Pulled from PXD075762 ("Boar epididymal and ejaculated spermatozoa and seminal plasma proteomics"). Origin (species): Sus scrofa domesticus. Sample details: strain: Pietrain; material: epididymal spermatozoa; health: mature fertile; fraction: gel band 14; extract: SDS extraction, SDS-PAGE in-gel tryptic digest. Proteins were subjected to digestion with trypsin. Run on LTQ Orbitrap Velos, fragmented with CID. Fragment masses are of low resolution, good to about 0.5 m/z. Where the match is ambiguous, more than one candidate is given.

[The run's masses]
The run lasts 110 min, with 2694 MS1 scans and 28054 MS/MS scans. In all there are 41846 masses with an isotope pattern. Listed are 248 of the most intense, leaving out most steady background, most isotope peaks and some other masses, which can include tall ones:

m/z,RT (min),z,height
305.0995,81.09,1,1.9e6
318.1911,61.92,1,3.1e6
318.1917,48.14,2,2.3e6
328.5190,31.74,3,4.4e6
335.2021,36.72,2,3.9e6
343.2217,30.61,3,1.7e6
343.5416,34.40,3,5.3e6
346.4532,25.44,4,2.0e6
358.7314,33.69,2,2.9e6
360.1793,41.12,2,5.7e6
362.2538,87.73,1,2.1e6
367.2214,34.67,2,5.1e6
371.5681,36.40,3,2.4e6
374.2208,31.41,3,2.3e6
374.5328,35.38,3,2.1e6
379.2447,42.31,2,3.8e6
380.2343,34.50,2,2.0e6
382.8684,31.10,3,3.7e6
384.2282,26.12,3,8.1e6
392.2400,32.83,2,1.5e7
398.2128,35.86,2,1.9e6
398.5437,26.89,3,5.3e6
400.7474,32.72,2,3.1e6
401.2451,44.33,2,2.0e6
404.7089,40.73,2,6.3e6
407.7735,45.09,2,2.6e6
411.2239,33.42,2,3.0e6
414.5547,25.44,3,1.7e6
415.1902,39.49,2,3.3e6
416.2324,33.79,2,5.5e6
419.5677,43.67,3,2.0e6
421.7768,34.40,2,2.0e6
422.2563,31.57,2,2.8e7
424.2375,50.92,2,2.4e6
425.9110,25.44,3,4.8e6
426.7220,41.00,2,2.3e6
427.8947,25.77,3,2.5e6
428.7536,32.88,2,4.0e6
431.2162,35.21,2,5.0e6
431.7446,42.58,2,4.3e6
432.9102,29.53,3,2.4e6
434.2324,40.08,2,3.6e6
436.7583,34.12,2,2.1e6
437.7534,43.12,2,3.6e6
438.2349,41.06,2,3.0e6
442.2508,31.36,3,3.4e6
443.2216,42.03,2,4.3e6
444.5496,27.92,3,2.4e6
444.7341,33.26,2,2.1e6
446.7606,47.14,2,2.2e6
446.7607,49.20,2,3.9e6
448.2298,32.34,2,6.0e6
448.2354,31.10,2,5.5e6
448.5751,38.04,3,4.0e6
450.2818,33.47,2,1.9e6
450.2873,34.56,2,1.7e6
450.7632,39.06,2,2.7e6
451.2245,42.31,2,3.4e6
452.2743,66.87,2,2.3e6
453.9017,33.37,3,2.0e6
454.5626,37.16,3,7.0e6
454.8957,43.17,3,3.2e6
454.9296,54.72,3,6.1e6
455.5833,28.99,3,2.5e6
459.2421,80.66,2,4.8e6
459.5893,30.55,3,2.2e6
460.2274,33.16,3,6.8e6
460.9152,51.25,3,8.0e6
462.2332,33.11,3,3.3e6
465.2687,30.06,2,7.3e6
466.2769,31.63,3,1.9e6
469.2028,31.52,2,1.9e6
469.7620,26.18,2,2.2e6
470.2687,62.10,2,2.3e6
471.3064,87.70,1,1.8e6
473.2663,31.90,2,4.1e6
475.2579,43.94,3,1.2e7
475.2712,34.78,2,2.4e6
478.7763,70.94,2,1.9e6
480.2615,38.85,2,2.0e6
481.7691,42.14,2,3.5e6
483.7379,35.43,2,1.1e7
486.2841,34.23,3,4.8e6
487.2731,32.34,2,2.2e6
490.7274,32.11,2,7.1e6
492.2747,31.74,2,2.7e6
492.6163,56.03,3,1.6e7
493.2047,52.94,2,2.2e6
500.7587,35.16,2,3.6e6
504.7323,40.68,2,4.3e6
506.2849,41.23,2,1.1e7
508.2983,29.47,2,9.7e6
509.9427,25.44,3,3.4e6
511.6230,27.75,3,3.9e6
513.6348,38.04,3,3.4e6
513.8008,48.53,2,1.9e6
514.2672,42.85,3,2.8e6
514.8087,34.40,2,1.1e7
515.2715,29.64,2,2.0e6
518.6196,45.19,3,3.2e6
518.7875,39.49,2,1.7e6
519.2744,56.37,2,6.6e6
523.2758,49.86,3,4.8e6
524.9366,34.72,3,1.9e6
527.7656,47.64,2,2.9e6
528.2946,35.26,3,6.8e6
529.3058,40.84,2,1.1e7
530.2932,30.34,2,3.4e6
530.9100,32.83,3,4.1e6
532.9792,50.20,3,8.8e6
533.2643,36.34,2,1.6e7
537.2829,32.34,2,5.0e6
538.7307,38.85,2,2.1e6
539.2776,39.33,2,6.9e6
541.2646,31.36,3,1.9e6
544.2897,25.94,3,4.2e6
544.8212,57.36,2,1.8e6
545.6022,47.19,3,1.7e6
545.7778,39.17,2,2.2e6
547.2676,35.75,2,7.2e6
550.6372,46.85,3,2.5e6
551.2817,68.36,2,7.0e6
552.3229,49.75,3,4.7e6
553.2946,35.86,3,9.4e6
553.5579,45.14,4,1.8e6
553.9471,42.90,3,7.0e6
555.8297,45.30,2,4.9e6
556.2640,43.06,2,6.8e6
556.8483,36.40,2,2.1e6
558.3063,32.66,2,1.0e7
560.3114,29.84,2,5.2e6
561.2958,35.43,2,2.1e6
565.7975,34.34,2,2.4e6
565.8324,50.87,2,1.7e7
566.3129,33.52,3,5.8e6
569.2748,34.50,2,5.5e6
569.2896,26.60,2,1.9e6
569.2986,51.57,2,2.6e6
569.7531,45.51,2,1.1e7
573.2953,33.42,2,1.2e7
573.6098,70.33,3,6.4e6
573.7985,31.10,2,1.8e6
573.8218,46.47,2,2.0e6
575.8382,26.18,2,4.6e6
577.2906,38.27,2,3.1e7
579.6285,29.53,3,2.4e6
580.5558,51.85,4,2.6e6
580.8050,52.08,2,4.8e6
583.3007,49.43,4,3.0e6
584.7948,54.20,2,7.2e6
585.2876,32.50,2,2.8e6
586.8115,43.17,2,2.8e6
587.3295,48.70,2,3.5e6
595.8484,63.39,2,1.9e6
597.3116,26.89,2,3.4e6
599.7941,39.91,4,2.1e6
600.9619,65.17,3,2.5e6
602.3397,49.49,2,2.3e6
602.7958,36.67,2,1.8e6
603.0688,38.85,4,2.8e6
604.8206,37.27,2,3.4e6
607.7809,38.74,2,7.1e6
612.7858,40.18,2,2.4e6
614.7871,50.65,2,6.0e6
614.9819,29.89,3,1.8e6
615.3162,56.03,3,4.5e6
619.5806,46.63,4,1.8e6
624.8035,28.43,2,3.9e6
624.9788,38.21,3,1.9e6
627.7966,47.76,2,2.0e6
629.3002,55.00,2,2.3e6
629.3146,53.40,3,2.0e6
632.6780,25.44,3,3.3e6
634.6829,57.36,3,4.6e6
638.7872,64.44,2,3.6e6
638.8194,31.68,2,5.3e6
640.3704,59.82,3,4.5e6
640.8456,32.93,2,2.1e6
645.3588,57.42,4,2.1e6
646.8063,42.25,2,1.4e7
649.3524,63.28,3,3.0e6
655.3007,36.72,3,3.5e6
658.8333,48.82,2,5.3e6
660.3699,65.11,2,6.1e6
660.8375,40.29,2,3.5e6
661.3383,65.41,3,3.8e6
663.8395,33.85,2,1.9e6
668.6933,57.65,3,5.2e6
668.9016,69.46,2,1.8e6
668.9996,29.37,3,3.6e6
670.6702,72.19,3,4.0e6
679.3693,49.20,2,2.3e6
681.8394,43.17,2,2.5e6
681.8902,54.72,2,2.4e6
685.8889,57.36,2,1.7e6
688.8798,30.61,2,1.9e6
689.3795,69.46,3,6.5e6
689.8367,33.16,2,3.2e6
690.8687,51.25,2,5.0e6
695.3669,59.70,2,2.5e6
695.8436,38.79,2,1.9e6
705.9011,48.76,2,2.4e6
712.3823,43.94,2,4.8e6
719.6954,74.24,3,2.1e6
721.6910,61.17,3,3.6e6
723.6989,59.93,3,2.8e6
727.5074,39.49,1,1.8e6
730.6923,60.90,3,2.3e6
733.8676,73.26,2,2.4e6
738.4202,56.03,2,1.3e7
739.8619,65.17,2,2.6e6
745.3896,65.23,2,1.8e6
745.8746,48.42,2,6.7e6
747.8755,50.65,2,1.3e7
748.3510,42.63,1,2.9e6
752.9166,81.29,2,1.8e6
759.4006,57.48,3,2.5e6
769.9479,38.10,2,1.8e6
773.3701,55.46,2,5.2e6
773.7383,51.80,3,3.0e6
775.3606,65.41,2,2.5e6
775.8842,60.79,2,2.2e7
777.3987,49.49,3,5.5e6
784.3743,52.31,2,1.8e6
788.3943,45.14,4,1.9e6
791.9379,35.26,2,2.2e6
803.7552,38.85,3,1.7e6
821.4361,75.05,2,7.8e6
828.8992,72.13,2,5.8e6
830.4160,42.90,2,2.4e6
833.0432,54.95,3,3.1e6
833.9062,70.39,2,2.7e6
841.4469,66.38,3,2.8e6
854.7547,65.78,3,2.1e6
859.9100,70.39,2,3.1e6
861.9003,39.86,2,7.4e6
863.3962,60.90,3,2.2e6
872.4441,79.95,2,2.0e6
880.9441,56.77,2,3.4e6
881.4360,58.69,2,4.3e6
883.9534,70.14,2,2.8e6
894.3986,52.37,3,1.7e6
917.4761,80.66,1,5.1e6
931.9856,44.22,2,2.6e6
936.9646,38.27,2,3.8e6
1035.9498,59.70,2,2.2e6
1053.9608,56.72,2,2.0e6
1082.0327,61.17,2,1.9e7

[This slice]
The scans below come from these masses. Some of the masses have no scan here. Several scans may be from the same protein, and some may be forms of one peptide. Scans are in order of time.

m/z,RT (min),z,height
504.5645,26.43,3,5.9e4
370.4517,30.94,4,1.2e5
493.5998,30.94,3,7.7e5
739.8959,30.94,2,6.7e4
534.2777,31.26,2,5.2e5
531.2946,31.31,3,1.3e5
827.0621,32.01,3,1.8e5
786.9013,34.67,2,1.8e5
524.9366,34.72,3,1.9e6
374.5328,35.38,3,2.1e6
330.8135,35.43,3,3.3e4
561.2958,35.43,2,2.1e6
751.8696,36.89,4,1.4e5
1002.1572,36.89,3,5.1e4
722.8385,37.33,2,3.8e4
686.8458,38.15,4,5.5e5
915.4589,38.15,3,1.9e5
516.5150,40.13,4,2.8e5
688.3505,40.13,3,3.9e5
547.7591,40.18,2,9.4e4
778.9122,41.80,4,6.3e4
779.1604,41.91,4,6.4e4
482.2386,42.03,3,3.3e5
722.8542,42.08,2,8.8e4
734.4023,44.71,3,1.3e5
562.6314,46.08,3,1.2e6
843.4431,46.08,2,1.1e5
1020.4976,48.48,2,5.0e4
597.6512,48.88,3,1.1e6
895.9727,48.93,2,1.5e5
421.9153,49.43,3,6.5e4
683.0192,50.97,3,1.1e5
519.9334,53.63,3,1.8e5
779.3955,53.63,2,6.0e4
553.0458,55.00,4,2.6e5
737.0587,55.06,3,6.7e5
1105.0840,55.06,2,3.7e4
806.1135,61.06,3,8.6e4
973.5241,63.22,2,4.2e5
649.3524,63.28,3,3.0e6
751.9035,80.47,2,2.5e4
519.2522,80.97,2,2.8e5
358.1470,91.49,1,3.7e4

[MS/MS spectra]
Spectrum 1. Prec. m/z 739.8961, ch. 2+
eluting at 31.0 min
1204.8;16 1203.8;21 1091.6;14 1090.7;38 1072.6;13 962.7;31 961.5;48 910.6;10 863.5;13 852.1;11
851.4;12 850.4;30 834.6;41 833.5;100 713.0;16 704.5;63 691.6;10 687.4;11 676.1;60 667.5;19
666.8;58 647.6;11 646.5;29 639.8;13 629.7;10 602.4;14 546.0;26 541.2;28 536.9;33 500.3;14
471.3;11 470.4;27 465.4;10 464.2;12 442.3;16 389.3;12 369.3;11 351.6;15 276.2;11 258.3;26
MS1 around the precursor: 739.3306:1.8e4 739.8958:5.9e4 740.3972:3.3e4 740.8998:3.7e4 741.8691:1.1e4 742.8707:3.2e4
Match: ARIEAYEKELEK [very high]
Peaks accounted for:
ion	m/z
y_2-18	258.3
y_2	276.2
y_3	389.3
a_4	442.3
b_4	470.4
b_4 iso1	471.3
y_4-18	500.3
b_5	541.2
b_9^2	546.0
b_10^2	602.4
y_5	646.5
y_5 iso1	647.6
b_6-17	687.4
b_6 or y_11^2	704.5
b_7	833.5
b_7 iso1	834.6
b_8	961.5
b_8 iso1	962.7
b_9-18	1072.6
b_9	1090.7
b_9 iso1	1091.6
b_10	1203.8
b_10 iso1	1204.8

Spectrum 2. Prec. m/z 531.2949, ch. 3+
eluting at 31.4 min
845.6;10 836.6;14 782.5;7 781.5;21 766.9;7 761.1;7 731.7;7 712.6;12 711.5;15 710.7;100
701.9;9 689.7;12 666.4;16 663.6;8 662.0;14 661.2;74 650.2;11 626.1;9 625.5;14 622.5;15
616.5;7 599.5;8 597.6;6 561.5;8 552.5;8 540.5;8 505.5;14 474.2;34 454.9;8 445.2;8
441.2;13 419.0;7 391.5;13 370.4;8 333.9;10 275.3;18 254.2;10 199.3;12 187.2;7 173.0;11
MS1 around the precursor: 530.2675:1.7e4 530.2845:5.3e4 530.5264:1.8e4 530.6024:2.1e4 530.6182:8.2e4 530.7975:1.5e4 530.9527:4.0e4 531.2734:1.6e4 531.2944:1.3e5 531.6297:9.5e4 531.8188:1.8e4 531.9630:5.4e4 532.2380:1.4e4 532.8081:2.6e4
Match: ATVAKAGLVDDFEKK [very high]
Peaks accounted for:
ion	m/z
b_2	173.0
b_3-18	254.2
y_2	275.3
y_5^2	333.9
y_6^2	391.5
b_10-18^2	454.9
y_13^3	474.2
y_10-18^2	552.5
y_10^2	561.5
b_7	599.5
y_11-18^2	616.5
y_11^2	625.5
y_12^2	661.2
y_5	666.4
y_13^2	710.7
y_14^2	761.1
y_6	781.5
y_6 iso1	782.5

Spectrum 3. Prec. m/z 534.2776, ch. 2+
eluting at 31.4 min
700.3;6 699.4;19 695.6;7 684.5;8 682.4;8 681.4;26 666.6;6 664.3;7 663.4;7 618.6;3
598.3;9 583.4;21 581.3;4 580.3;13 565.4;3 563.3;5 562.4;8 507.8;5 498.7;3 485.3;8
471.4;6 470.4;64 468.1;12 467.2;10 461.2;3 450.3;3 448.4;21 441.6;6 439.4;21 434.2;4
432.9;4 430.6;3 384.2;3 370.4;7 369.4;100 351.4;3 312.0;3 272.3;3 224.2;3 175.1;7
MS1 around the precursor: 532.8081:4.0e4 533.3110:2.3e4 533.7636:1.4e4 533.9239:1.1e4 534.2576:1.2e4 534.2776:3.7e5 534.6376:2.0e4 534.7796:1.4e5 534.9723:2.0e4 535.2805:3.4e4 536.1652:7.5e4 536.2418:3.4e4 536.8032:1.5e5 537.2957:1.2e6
Match: DGPNTLTPPR [very high]
Peaks accounted for:
ion	m/z
y_1	175.1
y_2	272.3
y_3-18	351.4
y_3	369.4
y_3 iso1	370.4
b_4	384.2
y_8-18^2	439.4
y_8^2	448.4
y_4	470.4
y_4 iso1	471.4
b_5	485.3
y_5-18	565.4
b_6-18	580.3
y_5	583.4
b_6	598.3
b_7-18	681.4
y_6	684.5
b_7	699.4
b_7 iso1	700.3

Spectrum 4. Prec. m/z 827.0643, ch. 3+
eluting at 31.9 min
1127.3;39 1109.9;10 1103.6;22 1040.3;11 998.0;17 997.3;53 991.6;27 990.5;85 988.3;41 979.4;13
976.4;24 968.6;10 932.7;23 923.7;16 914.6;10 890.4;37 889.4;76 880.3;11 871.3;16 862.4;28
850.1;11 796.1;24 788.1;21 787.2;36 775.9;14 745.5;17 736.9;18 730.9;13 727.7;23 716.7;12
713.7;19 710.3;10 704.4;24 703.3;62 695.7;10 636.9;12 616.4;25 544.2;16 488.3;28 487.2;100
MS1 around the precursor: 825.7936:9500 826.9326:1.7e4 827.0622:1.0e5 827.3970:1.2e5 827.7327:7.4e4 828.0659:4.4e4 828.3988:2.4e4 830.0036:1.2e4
Match: LISSQGC[Carbamidomethyl]KVDNSSLTGESEPQSR [high]
Peaks accounted for:
ion	m/z
y_4	487.2
y_4 iso1	488.3
y_5	616.4
y_6	703.3
y_6 iso1	704.4
b_15^2	796.1
y_8-18	871.3
y_8	889.4
y_8 iso1	890.4
b_18^2	932.7
y_18^2	976.4
y_9	990.5
y_9 iso1	991.6
b_19^2	997.3
y_19^2	1040.3
y_10	1103.6
b_21^2	1109.9
y_21^2	1127.3

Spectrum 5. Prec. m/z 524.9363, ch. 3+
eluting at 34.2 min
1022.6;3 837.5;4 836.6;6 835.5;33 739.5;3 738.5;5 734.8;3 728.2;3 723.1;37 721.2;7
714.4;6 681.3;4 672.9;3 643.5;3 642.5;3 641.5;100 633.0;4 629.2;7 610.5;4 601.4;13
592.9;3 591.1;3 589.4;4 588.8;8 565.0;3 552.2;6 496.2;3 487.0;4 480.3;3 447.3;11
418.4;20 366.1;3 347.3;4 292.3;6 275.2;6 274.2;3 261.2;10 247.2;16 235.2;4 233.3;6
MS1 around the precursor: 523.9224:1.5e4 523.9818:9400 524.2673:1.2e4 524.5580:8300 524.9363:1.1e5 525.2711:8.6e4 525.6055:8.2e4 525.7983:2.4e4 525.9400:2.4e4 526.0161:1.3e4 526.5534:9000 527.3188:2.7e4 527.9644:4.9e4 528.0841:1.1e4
Match: KYPYWPHRPIES [very high]
Peaks accounted for:
ion	m/z
y_2	235.2
y_6^3	247.2
b_2-18	274.2
b_2-17	275.2
b_2	292.3
y_7^2 or b_6^2	418.4
b_10^3	447.3
b_7^2	487.0
b_8^2	565.0
y_9^2	592.9
y_5	601.4
y_10^2	641.5
y_11^2	723.1
y_7 or b_6	835.5

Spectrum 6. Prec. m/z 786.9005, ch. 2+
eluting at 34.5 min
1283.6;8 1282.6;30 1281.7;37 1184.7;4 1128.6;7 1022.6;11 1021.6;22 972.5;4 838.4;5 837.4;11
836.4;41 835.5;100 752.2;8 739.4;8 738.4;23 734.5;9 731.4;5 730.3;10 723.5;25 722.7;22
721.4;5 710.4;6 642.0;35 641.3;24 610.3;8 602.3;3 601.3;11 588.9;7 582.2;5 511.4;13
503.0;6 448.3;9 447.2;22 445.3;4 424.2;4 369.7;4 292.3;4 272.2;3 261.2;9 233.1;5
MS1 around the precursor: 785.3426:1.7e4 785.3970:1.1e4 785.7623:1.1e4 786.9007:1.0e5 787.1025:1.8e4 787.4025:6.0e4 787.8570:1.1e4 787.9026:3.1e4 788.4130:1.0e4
Same neutral mass as scan 5, at another charge and at about the same time. The peaks in common include scan 5's b_2, y_5, y_10^2 and y_11^2.
Match: KYPYWPHRPIES [very high]
Peaks accounted for:
ion	m/z
b_2	292.3
y_6^2	369.7
y_4	445.3
y_8^2	511.4
y_5	601.3
y_5 iso1	602.3
y_10^2	641.3
a_5	710.4
y_11^2	722.7
b_11^2	734.5
b_5 or y_6	738.4
y_7	835.5
y_7 iso1	836.4
b_7	972.5
y_8	1021.6
y_8 iso1	1022.6
b_8	1128.6
y_9	1184.7
y_10	1281.7
y_10 iso1	1282.6

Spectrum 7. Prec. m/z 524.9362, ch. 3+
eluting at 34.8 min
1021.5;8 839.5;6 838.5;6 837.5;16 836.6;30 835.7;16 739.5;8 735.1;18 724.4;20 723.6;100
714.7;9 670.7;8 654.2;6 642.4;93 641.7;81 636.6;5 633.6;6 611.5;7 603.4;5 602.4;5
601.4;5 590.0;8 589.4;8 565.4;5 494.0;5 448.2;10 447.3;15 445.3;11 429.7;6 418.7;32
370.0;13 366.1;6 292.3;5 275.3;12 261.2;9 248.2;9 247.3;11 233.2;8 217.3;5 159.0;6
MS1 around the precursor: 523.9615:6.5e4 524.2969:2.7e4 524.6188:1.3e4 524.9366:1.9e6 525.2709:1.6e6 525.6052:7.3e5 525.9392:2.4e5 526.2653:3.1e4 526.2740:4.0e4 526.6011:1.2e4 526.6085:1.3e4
The same precursor as scan 5. Recurring here: that scan's b_2, b_10^3, y_5, y_6^3 and y_10^2.
Match: KYPYWPHRPIES [very high]
Peaks accounted for:
ion	m/z
y_2-18	217.3
y_6^3	247.3
b_2-17	275.3
b_2	292.3
y_6^2 or b_5^2	370.0
y_7^2 or b_6^2	418.7
y_4	445.3
b_10^3	447.3
y_5	601.4
y_10^2	641.7
y_7 or b_6	835.7
y_8	1021.5

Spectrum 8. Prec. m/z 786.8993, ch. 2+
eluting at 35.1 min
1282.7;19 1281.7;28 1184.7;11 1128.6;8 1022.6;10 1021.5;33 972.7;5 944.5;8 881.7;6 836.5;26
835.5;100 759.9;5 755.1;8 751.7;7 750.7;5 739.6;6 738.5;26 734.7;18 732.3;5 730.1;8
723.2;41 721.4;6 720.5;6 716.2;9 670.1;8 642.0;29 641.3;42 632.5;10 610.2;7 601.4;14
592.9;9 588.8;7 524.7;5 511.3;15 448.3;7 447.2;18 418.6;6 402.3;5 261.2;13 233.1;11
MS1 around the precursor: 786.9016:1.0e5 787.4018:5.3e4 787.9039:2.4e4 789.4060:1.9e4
The same precursor as scan 6. Recurring here: scan 6's y_5, y_7, y_8, y_8^2, y_9, y_10, y_10^2 and y_11^2.
Match: KYPYWPHRPIES [very high]
Peaks accounted for:
ion	m/z
y_8^2	511.3
y_9^2	592.9
y_5	601.4
y_10-18^2	632.5
y_10^2	641.3
b_10^2	670.1
y_11^2	723.2
b_11^2	734.7
y_6 or b_5	738.5
y_7	835.5
y_7 iso1	836.5
a_7	944.5
b_7	972.7
y_8	1021.5
y_8 iso1	1022.6
b_8	1128.6
y_9	1184.7
y_10	1281.7
y_10 iso1	1282.7

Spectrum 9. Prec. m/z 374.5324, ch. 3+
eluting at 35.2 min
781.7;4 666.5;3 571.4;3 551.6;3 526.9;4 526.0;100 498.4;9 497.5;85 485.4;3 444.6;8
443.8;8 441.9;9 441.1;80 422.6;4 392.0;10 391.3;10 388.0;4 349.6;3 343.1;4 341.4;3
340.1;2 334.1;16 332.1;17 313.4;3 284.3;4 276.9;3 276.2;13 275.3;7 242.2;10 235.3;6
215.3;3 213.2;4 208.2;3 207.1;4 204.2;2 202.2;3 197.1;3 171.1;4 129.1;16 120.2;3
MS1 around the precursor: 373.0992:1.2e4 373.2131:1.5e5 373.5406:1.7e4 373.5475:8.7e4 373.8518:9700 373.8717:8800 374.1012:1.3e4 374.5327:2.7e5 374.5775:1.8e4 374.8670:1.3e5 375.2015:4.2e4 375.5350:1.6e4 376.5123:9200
Compared with scan 2, the neutral mass is about 470.29 Da lighter. The peaks in common include that scan's y_2, y_5, y_5^2 and y_6^2. Moved by the same mass, divided by the ion's charge: that scan's b_7 to 129.1 (b_2 here), y_14^2 to 526.0 (y_9^2 here).
Match: AGLVDDFEKK [very high]
Peaks accounted for:
ion	m/z
immonium F	120.2
b_2	129.1
b_3	242.2
y_2	275.3
y_4^2	276.2
y_8^3	332.1
y_5^2	334.1
b_4	341.4
y_6^2	391.3
y_7^2	441.1
y_8^2	497.5
y_9^2	526.0
b_6	571.4
y_5	666.5

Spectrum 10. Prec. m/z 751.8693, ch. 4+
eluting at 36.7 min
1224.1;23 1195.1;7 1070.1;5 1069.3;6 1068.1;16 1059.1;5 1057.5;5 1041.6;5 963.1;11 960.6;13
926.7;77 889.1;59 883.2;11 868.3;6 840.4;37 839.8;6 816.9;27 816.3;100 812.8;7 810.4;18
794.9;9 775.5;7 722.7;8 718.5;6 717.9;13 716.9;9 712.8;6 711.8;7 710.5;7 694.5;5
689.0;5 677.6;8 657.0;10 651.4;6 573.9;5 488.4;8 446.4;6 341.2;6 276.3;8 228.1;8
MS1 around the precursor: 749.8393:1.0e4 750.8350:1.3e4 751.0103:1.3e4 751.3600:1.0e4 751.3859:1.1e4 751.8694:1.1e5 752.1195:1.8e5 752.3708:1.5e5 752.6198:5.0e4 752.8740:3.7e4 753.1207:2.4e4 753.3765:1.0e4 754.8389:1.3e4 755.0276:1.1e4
Match: VQIFAPDVPQM[Oxidation]HVVDHSKGQPSEGETR [high]
Peaks accounted for:
ion	m/z
b_2	228.1
y_2	276.3
b_3	341.2
b_4	488.4
y_12^2	657.0
y_7	775.5
y_22-18^3	810.4
y_22^3	816.3
y_24^3	889.1
y_25^3	926.7
y_9	960.6
y_19-18^2	1059.1
y_19^2	1068.1

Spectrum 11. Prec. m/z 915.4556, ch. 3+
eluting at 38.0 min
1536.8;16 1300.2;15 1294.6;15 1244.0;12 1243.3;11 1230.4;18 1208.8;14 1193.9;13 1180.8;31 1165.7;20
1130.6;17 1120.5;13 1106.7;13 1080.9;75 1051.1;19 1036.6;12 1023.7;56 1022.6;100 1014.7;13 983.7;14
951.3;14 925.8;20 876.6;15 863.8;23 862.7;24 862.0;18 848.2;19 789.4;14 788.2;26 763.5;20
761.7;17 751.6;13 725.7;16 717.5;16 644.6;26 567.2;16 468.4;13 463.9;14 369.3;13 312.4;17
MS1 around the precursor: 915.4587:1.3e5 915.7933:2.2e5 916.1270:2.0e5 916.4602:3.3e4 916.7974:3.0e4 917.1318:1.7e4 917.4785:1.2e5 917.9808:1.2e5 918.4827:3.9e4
Match: GVEVTVGHEQEEGGKWPHAGTAEVIK [very high]
Peaks accounted for:
ion	m/z
b_5-18	468.4
y_7	717.5
b_16^2	862.0
y_18^2	983.7
b_19^2	1014.7
y_10	1022.6
y_10 iso1	1023.7
b_10	1036.6
y_20^2	1080.9
y_21^2	1130.6
b_11	1165.7
y_22^2	1180.8
b_23^2	1193.9
y_11	1208.8
y_23^2	1230.4
b_24^2	1243.3
b_12	1294.6
b_15	1536.8

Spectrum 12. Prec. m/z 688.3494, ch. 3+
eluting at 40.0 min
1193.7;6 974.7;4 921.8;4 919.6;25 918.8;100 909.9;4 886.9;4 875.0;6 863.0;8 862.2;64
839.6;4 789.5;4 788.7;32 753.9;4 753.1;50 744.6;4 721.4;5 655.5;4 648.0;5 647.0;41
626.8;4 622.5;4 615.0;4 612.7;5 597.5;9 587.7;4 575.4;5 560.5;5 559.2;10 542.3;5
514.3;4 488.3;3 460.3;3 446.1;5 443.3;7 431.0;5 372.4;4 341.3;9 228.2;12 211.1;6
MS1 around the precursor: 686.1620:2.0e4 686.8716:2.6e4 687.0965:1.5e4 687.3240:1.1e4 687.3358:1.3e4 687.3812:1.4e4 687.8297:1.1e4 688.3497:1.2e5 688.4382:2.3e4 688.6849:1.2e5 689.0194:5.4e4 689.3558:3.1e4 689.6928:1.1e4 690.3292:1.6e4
Against scan 10, the neutral mass is about 941.42 Da lighter. Recurring here: that scan's b_2, b_3 and b_4. Moved by the same mass, divided by the ion's charge: scan 10's y_19^2 to 597.5 (y_10^2 here).
Match: VQIFAPDVPQM[Oxidation]HVVDHSK [high]
Peaks accounted for:
ion	m/z
b_2-17	211.1
b_2	228.2
b_3	341.3
a_4	460.3
b_4	488.3
b_5-17	542.3
b_5	559.2
y_10^2	597.5
y_11^2	647.0
y_13^2	753.1
y_14^2	788.7
y_15^2	862.2
y_16^2	918.8
y_10	1193.7

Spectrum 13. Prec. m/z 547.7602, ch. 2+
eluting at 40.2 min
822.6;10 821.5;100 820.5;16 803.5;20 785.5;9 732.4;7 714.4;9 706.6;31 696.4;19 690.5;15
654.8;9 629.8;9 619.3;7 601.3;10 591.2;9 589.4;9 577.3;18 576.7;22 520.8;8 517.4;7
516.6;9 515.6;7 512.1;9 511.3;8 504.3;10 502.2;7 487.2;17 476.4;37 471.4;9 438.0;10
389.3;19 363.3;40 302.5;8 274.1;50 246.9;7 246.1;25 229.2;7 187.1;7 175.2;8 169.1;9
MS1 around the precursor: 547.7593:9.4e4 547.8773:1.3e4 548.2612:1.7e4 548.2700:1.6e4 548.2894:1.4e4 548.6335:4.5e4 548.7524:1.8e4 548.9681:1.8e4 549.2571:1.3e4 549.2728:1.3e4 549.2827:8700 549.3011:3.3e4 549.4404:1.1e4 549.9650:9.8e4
Match: SWN[Deamidated]ETLSTR [very high]
Peaks accounted for:
ion	m/z
y_1	175.2
a_2	246.1
b_2	274.1
y_3	363.3
b_3	389.3
y_4	476.4
y_8^2	504.3
y_5	577.3
b_5-18	601.3
b_5	619.3
y_6	706.6
b_6-18	714.4
b_6	732.4
y_7-18	803.5
y_7	821.5
y_7 iso1	822.6

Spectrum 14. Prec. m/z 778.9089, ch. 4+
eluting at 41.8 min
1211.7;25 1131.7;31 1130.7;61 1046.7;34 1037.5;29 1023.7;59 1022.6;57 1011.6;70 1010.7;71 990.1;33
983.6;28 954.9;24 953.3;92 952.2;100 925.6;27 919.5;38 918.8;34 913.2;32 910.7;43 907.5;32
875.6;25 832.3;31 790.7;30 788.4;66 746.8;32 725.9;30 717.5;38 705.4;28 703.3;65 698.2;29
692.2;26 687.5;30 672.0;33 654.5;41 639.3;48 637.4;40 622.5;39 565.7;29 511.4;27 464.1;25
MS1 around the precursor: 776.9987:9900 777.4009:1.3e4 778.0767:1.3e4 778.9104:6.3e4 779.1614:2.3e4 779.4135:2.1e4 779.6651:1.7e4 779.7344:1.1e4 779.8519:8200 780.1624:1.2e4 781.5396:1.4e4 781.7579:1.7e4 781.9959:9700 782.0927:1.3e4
Compared with scan 11, the neutral mass is about 368.26 Da heavier. Shared peaks include that scan's y_7, y_10 and y_18^2.
Match: VLRGVEVTVGHEQEEGGKWPHAGTAEVIK [very high]
Peaks accounted for:
ion	m/z
b_6-17	637.4
b_6	654.5
y_7	717.5
y_14^2	725.9
y_8	788.4
y_15^2	790.7
b_15^2	832.3
y_17^2 or b_26^3	918.8
y_9 or a_9	925.6
b_27^3	952.2
y_18^2	983.6
b_10	1010.7
y_10	1022.6
b_19-18^2 or b_19-17^2	1037.5

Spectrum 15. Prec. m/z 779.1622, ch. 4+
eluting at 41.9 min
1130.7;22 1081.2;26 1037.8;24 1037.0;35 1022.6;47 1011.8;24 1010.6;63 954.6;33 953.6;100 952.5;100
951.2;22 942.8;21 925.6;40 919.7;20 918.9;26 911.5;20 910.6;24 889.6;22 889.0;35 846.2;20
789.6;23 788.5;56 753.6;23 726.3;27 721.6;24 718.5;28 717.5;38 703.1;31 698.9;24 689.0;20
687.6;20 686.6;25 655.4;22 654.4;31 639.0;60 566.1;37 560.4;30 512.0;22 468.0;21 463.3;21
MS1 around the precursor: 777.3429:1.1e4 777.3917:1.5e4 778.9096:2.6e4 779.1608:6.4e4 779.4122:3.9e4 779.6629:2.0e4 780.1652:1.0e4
Match: VLRGVEVTVGHEQEEGGKWPHAGTAEVIK selected as M+1 [high]
Peaks accounted for:
ion	m/z
y_9^2	463.3
y_10^2 or b_14^3	512.0
b_12^2	639.0
b_6	654.4
b_13^2	703.1
y_7	717.5
y_14^2	726.3
b_7	753.6
y_8	788.5
y_8 iso1	789.6
b_17^2	889.0
y_17^2 or b_26^3	918.9
y_9	925.6
b_10	1010.6
b_10 iso1	1011.8
y_10	1022.6
b_19-18^2	1037.0

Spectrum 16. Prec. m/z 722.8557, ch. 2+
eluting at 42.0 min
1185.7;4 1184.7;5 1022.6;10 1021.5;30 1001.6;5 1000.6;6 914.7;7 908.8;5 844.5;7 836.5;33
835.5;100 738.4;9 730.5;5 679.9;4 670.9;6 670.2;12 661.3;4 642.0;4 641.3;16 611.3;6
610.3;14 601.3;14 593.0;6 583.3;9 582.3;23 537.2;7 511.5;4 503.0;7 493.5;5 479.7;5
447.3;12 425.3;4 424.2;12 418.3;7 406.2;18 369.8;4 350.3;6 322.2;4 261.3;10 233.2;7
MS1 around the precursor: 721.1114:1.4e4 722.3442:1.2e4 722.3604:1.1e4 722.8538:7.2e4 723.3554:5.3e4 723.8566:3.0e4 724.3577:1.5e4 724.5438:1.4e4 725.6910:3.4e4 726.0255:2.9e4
Against scan 8, this peptide measures about 128.09 Da lighter. The peaks in common include that scan's y_5, y_7, y_8, y_8^2, y_9, y_9^2 and y_10^2. Shifted by that mass: that scan's b_7 to 844.5 (b_6 here), b_8 to 1000.6 (b_7 here).
Match: YPYWPHRPIES [very high]
Peaks accounted for:
ion	m/z
a_2	233.2
b_2	261.3
y_6^2	369.8
b_3-18	406.2
y_7^2	418.3
b_3	424.2
b_3 iso1	425.3
y_8^2	511.5
a_4	582.3
y_9^2	593.0
y_5	601.3
b_4	610.3
b_4 iso1	611.3
y_10^2	641.3
y_6	738.4
y_7	835.5
y_7 iso1	836.5
b_6	844.5
b_7	1000.6
b_7 iso1	1001.6
y_8	1021.5
y_8 iso1	1022.6
y_9	1184.7
y_9 iso1	1185.7

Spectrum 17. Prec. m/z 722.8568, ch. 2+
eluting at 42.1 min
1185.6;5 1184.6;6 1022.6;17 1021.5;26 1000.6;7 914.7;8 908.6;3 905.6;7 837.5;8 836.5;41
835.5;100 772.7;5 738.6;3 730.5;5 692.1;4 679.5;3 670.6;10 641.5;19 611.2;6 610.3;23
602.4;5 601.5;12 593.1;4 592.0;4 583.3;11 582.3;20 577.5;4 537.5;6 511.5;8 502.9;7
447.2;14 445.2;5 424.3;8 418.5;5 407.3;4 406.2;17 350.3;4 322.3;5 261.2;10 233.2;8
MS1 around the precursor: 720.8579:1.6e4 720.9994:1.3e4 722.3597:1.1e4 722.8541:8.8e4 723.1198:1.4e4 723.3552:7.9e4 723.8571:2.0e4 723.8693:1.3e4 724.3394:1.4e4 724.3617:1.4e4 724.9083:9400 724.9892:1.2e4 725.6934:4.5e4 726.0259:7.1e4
Same precursor as scan 16 and at about the same time. Recurring here: scan 16's y_6, y_7, y_7^2, y_8, y_8^2, y_9, y_9^2 and y_10^2.
Match: YPYWPHRPIES [very high]
Peaks accounted for:
ion	m/z
a_2	233.2
b_2	261.2
b_3-18	406.2
b_3-18 iso1	407.3
y_7^2	418.5
b_3	424.3
y_4	445.2
y_8^2	511.5
a_4	582.3
y_9^2	593.1
y_5	601.5
y_5 iso1	602.4
b_4	610.3
b_4 iso1	611.2
y_10^2	641.5
b_10^2	670.6
y_6	738.6
y_7	835.5
y_7 iso1	836.5
b_7	1000.6
y_8	1021.5
y_8 iso1	1022.6
y_9	1184.6
y_9 iso1	1185.6

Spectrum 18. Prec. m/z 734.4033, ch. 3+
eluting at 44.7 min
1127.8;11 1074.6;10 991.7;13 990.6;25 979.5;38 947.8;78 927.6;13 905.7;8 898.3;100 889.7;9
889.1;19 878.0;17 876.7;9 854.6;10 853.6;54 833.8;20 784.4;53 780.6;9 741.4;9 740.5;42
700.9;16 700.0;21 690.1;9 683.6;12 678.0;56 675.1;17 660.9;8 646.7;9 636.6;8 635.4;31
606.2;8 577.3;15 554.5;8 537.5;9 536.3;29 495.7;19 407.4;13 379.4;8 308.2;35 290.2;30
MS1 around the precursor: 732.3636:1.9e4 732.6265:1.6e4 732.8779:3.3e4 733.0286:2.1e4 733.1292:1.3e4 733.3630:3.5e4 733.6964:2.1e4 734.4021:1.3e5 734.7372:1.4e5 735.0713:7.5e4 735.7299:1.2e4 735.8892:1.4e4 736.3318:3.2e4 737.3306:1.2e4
Match: GIHVEVPAAEAHHLGPLQVAR [very high]
Peaks accounted for:
ion	m/z
b_3-18	290.2
b_3	308.2
b_4	407.4
b_5	536.3
b_17^3	577.3
b_6	635.4
b_13^2	675.1
y_19^3	678.0
y_6	683.6
y_13^2	700.0
y_7	740.5
y_7 iso1	741.4
y_15^2	784.4
y_16^2	833.8
y_8	853.6
y_8 iso1	854.6
y_17-18^2	889.1
y_17^2	898.3
y_18^2	947.8
y_9	990.6
y_9 iso1	991.7
b_11	1074.6
y_10	1127.8

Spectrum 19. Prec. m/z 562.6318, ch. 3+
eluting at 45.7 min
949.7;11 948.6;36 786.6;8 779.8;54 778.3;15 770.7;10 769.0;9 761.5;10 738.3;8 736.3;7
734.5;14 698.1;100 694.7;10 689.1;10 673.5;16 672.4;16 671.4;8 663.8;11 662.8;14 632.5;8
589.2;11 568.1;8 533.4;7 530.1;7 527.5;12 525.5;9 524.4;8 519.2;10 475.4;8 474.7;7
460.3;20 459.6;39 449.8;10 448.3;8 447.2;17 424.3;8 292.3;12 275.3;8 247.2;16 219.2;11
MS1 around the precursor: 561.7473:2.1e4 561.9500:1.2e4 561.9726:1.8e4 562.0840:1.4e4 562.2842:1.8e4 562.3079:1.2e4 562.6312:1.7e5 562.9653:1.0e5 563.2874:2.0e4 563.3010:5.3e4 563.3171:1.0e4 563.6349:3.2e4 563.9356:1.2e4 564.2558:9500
Against scan 5, the neutral mass is about 113.09 Da heavier. Recurring here: scan 5's b_2 and b_10^3. Shifted by that mass, divided by the ion's charge: that scan's y_10^2 to 698.1 (y_11^2 here), y_11^2 to 779.8 (y_12^2 here).
Match: KYPYWPHRPIESL [very high]
Peaks accounted for:
ion	m/z
y_2	219.2
b_2-17	275.3
b_2	292.3
b_10^3	447.2
y_8^2	474.7
b_12^3	519.2
a_4	524.4
y_9^2	568.1
y_11-18^2	689.1
y_11^2	698.1
b_11^2	734.5
b_5	738.3
b_12-18^2	769.0
y_12-18^2	770.7
b_12^2	778.3
y_12^2	779.8
y_8	948.6
y_8 iso1	949.7

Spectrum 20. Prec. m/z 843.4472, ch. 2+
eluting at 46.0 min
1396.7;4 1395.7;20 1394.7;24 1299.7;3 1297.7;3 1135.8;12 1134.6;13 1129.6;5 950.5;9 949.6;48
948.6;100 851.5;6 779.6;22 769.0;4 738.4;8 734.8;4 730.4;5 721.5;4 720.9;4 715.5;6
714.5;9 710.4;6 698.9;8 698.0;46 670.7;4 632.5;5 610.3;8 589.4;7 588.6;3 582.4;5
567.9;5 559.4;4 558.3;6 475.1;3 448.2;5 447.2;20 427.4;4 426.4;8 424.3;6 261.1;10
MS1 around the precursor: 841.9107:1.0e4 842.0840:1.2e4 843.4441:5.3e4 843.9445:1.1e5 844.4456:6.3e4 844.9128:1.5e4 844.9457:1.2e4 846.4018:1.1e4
The same neutral mass as scan 19, in a different charge state and at about the same time. Shared peaks include scan 19's b_5, y_8, y_9^2, y_11^2 and y_12^2.
Match: KYPYWPHRPIESL [very high]
Peaks accounted for:
ion	m/z
y_7^2	426.4
y_5	558.3
y_9^2	567.9
y_11^2	698.0
a_5	710.4
y_6	714.5
y_6 iso1	715.5
b_5-17	721.5
b_5	738.4
y_12^2	779.6
y_7	851.5
y_8	948.6
y_8 iso1	949.6
y_9	1134.6
y_9 iso1	1135.8
y_10	1297.7
y_11	1394.7
y_11 iso1	1395.7

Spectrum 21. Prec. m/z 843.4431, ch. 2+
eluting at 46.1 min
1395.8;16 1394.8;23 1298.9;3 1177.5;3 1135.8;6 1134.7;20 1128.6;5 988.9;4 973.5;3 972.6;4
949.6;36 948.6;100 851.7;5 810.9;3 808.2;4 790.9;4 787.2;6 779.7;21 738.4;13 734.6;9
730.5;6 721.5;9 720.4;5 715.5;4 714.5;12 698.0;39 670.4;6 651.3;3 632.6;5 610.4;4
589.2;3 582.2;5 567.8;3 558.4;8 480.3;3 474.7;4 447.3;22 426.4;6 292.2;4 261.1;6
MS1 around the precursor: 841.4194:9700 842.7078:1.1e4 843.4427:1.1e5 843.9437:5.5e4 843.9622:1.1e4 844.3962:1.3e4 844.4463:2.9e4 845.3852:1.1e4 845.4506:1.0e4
Same neutral mass as scan 19, in a different charge state and at about the same time. Recurring here: scan 19's b_2, b_5, b_11^2, y_8, y_9^2, y_11^2 and y_12^2.
Match: KYPYWPHRPIESL [very high]
Peaks accounted for:
ion	m/z
b_2	292.2
y_7^2	426.4
y_5	558.4
y_9^2	567.8
y_11^2	698.0
y_6	714.5
y_6 iso1	715.5
b_5-18	720.4
b_5-17	721.5
b_11^2	734.6
b_5	738.4
y_12^2	779.7
y_7	851.7
y_8	948.6
y_8 iso1	949.6
b_7	972.6
b_7 iso1	973.5
b_8	1128.6
y_9	1134.7
y_9 iso1	1135.8
y_11	1394.8
y_11 iso1	1395.8

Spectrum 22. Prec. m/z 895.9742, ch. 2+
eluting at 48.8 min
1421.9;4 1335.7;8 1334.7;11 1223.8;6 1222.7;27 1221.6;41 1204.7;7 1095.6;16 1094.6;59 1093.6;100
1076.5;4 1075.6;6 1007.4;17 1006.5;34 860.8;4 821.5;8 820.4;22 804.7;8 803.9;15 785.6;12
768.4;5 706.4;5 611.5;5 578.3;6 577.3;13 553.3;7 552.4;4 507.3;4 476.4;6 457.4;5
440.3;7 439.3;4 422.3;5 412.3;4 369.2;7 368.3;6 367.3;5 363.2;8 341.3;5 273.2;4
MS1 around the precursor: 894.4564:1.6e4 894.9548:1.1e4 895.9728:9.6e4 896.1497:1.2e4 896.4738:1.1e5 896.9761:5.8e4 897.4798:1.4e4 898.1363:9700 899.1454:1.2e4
Relative to scan 13, this peptide measures about 696.43 Da heavier. Shared peaks include that scan's y_3, y_4, y_5 and y_6.
Match: AIANSLKSWNETLSTR [very high]
Peaks accounted for:
ion	m/z
y_3	363.2
b_5-18	439.3
b_5-17	440.3
b_5	457.4
y_4	476.4
b_6-18	552.4
b_6-17	553.3
y_5	577.3
y_5 iso1	578.3
y_10^2	611.5
y_6	706.4
b_8	785.6
y_14^2	803.9
y_7	820.4
y_7 iso1	821.5
y_8	1006.5
y_8 iso1	1007.4
y_9-18	1075.6
y_9	1093.6
y_9 iso1	1094.6
y_10-17	1204.7
y_10	1221.6
y_10 iso1	1222.7
y_11	1334.7
y_11 iso1	1335.7
y_12	1421.9

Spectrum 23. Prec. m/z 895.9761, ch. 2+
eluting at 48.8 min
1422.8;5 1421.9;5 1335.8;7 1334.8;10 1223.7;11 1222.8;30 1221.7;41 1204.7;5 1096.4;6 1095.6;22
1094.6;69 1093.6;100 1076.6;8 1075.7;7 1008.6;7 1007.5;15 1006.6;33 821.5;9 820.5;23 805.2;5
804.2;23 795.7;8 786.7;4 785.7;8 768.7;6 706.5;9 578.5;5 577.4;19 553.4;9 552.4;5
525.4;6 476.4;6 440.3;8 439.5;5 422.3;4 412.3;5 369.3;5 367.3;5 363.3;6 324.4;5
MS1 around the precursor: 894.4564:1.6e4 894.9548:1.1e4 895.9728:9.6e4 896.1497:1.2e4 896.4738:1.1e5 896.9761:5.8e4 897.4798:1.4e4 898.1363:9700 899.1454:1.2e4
Same precursor as scan 22 and at about the same time. The peaks in common include scan 22's y_6, y_7, y_8, y_9, y_10, y_11, y_12 and y_14^2.
Match: AIANSLKSWNETLSTR [very high]
Peaks accounted for:
ion	m/z
y_3	363.3
b_5-17	440.3
y_4	476.4
b_6-18	552.4
b_6-17	553.4
y_5	577.4
y_5 iso1	578.5
y_6	706.5
b_8	785.7
b_8 iso1	786.7
y_14^2	804.2
y_7	820.5
y_7 iso1	821.5
y_8	1006.6
y_8 iso1	1007.5
y_9-18	1075.7
y_9-17	1076.6
y_9	1093.6
y_9 iso1	1094.6
y_10-17	1204.7
y_10	1221.7
y_10 iso1	1222.8
y_11	1334.8
y_11 iso1	1335.8
y_12	1421.9
y_12 iso1	1422.8

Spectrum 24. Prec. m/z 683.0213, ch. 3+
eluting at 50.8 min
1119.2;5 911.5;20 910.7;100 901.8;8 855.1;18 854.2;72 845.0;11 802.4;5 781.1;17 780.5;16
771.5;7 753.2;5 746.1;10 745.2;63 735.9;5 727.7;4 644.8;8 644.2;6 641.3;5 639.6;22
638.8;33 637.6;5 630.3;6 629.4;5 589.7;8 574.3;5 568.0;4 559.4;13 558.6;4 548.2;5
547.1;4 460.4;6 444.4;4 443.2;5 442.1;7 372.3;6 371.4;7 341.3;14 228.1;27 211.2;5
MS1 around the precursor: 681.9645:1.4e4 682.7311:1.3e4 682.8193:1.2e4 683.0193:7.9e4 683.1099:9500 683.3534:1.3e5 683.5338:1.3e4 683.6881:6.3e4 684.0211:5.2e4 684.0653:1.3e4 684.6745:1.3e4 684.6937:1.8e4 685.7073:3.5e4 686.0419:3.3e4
Against scan 12, the neutral mass is about 15.98 Da lighter. Shared peaks include that scan's b_2, b_3 and b_5. Shifted by that mass, divided by the ion's charge: that scan's y_10^2 to 589.7, y_11^2 to 638.8, y_13^2 to 745.2, y_14^2 to 780.5, y_15^2 to 854.2.
Match: VQIFAPDVPQMHVVDHSK [moderate]; alternatively VQIFAPDVPQM[Oxidation]HVVDHAK [very low]
Another sequence also explains some of the peaks.
Peaks accounted for (first sequence):
ion	m/z
b_2-17	211.2
b_2	228.1
b_3	341.3
y_3	371.4
a_4	460.4
b_5	559.4
y_10^2	589.7
y_11^2	638.8
y_13^2	745.2
b_7	771.5
y_14^2	780.5
y_15-18^2	845.0
y_15^2	854.2
y_16-18^2	901.8
y_16^2	910.7

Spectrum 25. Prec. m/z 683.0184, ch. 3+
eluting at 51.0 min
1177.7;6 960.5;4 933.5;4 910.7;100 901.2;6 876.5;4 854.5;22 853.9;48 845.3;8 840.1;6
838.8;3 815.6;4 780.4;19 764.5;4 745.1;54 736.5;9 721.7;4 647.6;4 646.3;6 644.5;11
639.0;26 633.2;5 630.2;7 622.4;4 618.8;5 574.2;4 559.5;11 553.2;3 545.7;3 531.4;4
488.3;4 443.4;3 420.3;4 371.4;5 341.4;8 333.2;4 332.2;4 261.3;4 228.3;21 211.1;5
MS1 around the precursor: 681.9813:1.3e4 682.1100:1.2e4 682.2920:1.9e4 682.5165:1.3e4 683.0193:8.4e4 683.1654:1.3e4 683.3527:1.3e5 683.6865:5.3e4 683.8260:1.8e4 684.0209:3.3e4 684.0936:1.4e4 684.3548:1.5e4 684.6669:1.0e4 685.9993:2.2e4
Against scan 12, the neutral mass is about 15.99 Da lighter. The peaks in common include that scan's b_2, b_3, b_4 and b_5. Shifted by that mass, divided by the ion's charge: that scan's y_10 to 1177.7, y_11^2 to 639.0, y_13^2 to 745.1, y_14^2 to 780.4, y_15^2 to 853.9.
Match: VQIFAPDVPQMHVVDHSK [high]; alternatively VQIFAPDVPQM[Oxidation]HVVDHAK [very low]
Another sequence also explains some of the peaks.
Peaks accounted for (first sequence):
ion	m/z
b_2	228.3
b_3	341.4
y_3	371.4
b_4	488.3
a_5	531.4
b_5	559.5
y_11^2	639.0
y_17-18^3 or y_17-17^3	644.5
y_13^2	745.1
y_14^2	780.4
y_15^2	853.9
y_16^2	910.7
y_10	1177.7

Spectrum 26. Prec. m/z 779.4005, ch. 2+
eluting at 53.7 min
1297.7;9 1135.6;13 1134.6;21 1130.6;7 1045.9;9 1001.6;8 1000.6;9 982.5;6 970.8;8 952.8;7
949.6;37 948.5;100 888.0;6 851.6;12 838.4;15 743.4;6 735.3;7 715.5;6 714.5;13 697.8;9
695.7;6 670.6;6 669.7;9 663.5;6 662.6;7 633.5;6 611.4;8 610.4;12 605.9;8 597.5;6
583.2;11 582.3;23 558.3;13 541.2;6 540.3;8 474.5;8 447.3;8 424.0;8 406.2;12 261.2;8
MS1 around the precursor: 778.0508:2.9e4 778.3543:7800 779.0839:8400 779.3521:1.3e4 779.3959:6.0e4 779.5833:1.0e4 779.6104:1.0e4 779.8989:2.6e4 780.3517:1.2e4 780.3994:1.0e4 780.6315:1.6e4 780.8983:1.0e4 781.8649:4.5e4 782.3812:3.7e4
Against scan 17, this peptide measures about 113.09 Da heavier. Recurring here: scan 17's b_2, b_4 and b_7. Shifted by that mass: that scan's y_4 to 558.3 (y_5 here), y_5 to 714.5 (y_6 here), y_6 to 851.6 (y_7 here), y_7 to 948.5 (y_8 here), y_8 to 1134.6 (y_9 here).
Match: YPYWPHRPIESL [high]
Peaks accounted for:
ion	m/z
b_2	261.2
b_3-18	406.2
y_5-18 or b_8-18^2	540.3
y_5	558.3
a_4	582.3
b_9^2	605.9
b_4	610.4
y_11^2	697.8
y_6	714.5
y_6 iso1	715.5
y_7	851.6
y_8	948.5
y_8 iso1	949.6
b_7-18	982.5
b_7	1000.6
y_9	1134.6
y_9 iso1	1135.6
y_10	1297.7

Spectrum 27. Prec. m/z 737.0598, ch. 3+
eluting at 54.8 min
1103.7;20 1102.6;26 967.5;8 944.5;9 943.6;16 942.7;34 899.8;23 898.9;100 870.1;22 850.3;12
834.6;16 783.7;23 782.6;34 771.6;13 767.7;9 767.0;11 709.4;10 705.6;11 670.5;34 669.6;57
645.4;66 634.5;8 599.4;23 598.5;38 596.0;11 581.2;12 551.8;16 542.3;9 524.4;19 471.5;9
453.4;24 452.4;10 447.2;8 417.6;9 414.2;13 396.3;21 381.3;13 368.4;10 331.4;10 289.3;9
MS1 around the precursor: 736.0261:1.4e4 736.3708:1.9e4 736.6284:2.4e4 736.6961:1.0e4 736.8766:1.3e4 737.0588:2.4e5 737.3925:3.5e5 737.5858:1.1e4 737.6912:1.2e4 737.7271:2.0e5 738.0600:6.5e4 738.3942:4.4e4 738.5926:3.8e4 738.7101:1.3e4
Match: EFHGAGKPIGLC[Carbamidomethyl]C[Carbamidomethyl]IAPVLAAK [very high]
Peaks accounted for:
ion	m/z
y_3	289.3
b_3-18	396.3
b_3	414.2
b_4-18	453.4
b_5-18	524.4
b_5	542.3
y_10^2	551.8
y_6	598.5
b_12^2	634.5
y_19^3	645.4
y_7	669.6
b_13-18^2	705.6
y_8	782.6
y_16^2	834.6
y_17^2	870.1
y_18^2	898.9
y_9	942.7
y_9 iso1	943.6
y_19^2	967.5
y_10	1102.6
y_10 iso1	1103.7

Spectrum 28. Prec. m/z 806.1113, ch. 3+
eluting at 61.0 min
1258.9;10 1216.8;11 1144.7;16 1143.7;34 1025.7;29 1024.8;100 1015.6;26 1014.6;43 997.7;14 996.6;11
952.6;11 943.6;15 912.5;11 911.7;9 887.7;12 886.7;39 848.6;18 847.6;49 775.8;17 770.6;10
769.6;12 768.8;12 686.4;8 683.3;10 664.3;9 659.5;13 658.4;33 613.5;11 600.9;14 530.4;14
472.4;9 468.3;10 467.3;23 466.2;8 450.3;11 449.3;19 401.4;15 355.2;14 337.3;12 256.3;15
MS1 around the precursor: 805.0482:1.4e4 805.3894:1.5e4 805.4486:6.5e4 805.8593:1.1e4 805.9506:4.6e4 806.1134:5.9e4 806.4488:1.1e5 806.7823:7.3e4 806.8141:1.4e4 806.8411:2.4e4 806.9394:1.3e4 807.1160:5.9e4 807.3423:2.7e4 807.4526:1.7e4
Match: LAALPEKPPAIDWAYYKATVAK [high]
Peaks accounted for:
ion	m/z
b_3	256.3
b_5	466.2
y_8^2 or y_5-17	472.4
y_11^2	658.4
y_21^3	768.8
y_15^2	847.6
y_16^2	911.7
y_8	943.6
y_9-18	996.6
y_9-17	997.7
y_9	1014.6
y_9 iso1	1015.6
y_18^2	1024.8
b_12	1216.8

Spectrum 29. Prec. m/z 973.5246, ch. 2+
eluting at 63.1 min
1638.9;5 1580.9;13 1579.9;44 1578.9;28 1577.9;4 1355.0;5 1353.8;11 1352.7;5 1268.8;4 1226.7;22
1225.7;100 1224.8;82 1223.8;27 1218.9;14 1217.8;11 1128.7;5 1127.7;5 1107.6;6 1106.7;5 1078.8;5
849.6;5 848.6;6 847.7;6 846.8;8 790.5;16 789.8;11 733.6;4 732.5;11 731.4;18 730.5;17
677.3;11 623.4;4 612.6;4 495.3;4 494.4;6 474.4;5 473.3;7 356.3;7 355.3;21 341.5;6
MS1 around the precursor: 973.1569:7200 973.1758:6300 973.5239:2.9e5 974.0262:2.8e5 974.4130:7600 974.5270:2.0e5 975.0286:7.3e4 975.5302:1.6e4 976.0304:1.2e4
Compared with scan 28, the neutral mass is about 470.28 Da lighter. Shifted by that mass, divided by the ion's charge: that scan's y_8 to 473.3 (y_3 here), y_15^2 to 612.6 (y_10^2 here), y_18^2 to 789.8 (y_13^2 here).
Match: LAALPEKPPAIDWAYYK [high]
Peaks accounted for:
ion	m/z
y_3	473.3
y_10^2	612.6
y_5	730.5
y_13^2	789.8
y_10	1223.8
y_13	1577.9

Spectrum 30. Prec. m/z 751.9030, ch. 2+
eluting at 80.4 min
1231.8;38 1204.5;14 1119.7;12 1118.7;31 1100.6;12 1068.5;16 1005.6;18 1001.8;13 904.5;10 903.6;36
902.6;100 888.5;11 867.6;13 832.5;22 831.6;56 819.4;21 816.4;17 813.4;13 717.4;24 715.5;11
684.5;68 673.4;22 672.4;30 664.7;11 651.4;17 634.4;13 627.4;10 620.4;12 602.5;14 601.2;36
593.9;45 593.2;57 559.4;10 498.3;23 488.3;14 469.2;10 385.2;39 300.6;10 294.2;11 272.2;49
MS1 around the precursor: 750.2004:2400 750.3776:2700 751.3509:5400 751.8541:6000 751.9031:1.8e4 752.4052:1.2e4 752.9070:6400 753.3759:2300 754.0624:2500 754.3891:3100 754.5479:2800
Match: AIDW[Oxidation]VAFGEIIPR [high]
Peaks accounted for:
ion	m/z
a_3 or y_2	272.2
y_3	385.2
y_4	498.3
b_5	601.2
y_10^2	602.5
y_5	627.4
b_6	672.4
y_6	684.5
y_7-18	813.4
b_7	819.4
y_7	831.6
y_7 iso1	832.5
y_8	902.6
y_8 iso1	903.6
y_9	1001.8
b_9	1005.6
b_10-18	1100.6
b_10	1118.7
b_10 iso1	1119.7
b_11	1231.8

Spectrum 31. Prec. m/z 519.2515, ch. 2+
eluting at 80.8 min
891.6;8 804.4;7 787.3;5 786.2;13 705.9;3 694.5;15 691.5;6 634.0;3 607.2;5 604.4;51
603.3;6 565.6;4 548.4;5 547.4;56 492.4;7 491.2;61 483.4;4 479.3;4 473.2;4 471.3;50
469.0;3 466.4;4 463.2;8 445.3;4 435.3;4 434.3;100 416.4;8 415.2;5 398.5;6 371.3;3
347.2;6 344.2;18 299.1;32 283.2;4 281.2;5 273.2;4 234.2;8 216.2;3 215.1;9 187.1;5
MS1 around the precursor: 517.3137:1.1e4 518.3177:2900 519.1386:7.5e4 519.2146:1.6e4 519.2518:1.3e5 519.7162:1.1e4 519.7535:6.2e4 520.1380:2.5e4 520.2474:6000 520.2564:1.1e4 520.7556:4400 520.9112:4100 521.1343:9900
Match: C[Pyro-carbamidomethyl]AEFLSLSK [moderate]
Peaks accounted for:
ion	m/z
a_2	187.1
b_2	215.1
y_2	234.2
b_3	344.2
y_3	347.2
y_4-18	416.4
y_4	434.3
y_4 iso1	435.3
a_4	463.2
b_4-18	473.2
b_4	491.2
y_5	547.4
y_5 iso1	548.4
b_5	604.4
b_6	691.5
y_6	694.5
b_7	804.4

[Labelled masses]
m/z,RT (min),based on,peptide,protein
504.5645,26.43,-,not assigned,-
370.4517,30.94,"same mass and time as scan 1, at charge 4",ARIEAYEKELEK,ATP5PD
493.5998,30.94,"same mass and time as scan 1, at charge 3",ARIEAYEKELEK,ATP5PD
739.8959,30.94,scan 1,ARIEAYEKELEK,ATP5PD
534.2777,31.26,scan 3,DGPNTLTPPR,Sodium/potassium-transporting ATPase subunit alpha (A0A8D1XMU8)
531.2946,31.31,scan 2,ATVAKAGLVDDFEKK,ATP5PD
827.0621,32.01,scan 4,LISSQGC[Carbamidomethyl]KVDNSSLTGESEPQSR,Sodium/potassium-transporting ATPase subunit alpha (A0A8D1XMU8)
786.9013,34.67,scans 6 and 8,KYPYWPHRPIES,ATP5PD
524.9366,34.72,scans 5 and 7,KYPYWPHRPIES,ATP5PD
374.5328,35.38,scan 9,AGLVDDFEKK,ATP5PD
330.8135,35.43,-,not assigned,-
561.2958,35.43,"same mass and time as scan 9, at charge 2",AGLVDDFEKK,ATP5PD
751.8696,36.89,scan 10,VQIFAPDVPQM[Oxidation]HVVDHSKGQPSEGETR,"ES1 protein homolog, mitochondrial (A0A8D1Q4J9)"
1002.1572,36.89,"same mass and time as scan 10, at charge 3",VQIFAPDVPQM[Oxidation]HVVDHSKGQPSEGETR,"ES1 protein homolog, mitochondrial (A0A8D1Q4J9)"
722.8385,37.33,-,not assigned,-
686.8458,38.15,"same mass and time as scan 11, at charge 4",GVEVTVGHEQEEGGKWPHAGTAEVIK,"ES1 protein homolog, mitochondrial (A0A8D1Q4J9)"
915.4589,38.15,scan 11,GVEVTVGHEQEEGGKWPHAGTAEVIK,"ES1 protein homolog, mitochondrial (A0A8D1Q4J9)"
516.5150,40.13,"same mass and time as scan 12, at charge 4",VQIFAPDVPQM[Oxidation]HVVDHSK,"ES1 protein homolog, mitochondrial (A0A8D1Q4J9)"
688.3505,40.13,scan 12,VQIFAPDVPQM[Oxidation]HVVDHSK,"ES1 protein homolog, mitochondrial (A0A8D1Q4J9)"
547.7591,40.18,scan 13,SWN[Deamidated]ETLSTR,ATP5PD
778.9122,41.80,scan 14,VLRGVEVTVGHEQEEGGKWPHAGTAEVIK,"ES1 protein homolog, mitochondrial (A0A8D1Q4J9)"
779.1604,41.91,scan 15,VLRGVEVTVGHEQEEGGKWPHAGTAEVIK selected as M+1,"ES1 protein homolog, mitochondrial (A0A8D1Q4J9)"
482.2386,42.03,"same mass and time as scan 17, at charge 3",YPYWPHRPIES,ATP5PD
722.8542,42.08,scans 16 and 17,YPYWPHRPIES,ATP5PD
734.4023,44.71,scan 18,GIHVEVPAAEAHHLGPLQVAR,ETFB
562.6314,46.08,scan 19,KYPYWPHRPIESL,ATP5PD
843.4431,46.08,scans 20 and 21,KYPYWPHRPIESL,ATP5PD
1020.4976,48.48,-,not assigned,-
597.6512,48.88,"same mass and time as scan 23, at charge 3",AIANSLKSWNETLSTR,ATP5PD
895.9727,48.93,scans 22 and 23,AIANSLKSWNETLSTR,ATP5PD
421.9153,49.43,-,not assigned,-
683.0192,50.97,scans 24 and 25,VQIFAPDVPQMHVVDHSK,"ES1 protein homolog, mitochondrial (A0A8D1Q4J9)"
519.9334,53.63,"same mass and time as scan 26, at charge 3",YPYWPHRPIESL,ATP5PD
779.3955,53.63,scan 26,YPYWPHRPIESL,ATP5PD
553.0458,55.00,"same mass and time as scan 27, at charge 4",EFHGAGKPIGLC[Carbamidomethyl]C[Carbamidomethyl]IAPVLAAK,"ES1 protein homolog, mitochondrial (A0A8D1Q4J9)"
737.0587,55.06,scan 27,EFHGAGKPIGLC[Carbamidomethyl]C[Carbamidomethyl]IAPVLAAK,"ES1 protein homolog, mitochondrial (A0A8D1Q4J9)"
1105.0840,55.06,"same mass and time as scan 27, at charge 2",EFHGAGKPIGLC[Carbamidomethyl]C[Carbamidomethyl]IAPVLAAK,"ES1 protein homolog, mitochondrial (A0A8D1Q4J9)"
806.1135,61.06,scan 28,LAALPEKPPAIDWAYYKATVAK,ATP5PD
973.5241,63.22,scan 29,LAALPEKPPAIDWAYYK,ATP5PD
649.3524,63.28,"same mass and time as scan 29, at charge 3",LAALPEKPPAIDWAYYK,ATP5PD
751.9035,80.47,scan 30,AIDW[Oxidation]VAFGEIIPR,ATP5PD
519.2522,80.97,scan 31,C[Pyro-carbamidomethyl]AEFLSLSK (uncertain),"ATP5PD, if the peptide is right"
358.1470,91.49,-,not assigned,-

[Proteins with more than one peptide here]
- Scans 1, 2, 5, 6, 7, 8, 9, 13, 16, 17, 19, 20, 21, 22, 23, 26, 28, 29 and 30: 12 peptides of ATP synthase peripheral stalk subunit d, mitochondrial (ATP5PD, A0A8D0MU98). These scans cover residues 20-32, 36-83, 120-131 and 159-171 of its 171 residues. Scan 31 may belong here too.
- Scans 3 and 4: 2 peptides of Sodium/potassium-transporting ATPase subunit alpha (A0A8D1XMU8). These scans cover residues 84-93 and 214-236 of its 1030 residues.
- Scans 10, 11, 12, 14, 15, 25 and 27: 5 peptides of ES1 protein homolog, mitochondrial (A0A8D1Q4J9). These scans cover residues 83-109 and 171-220 of its 271 residues. Scan 24 may belong here too.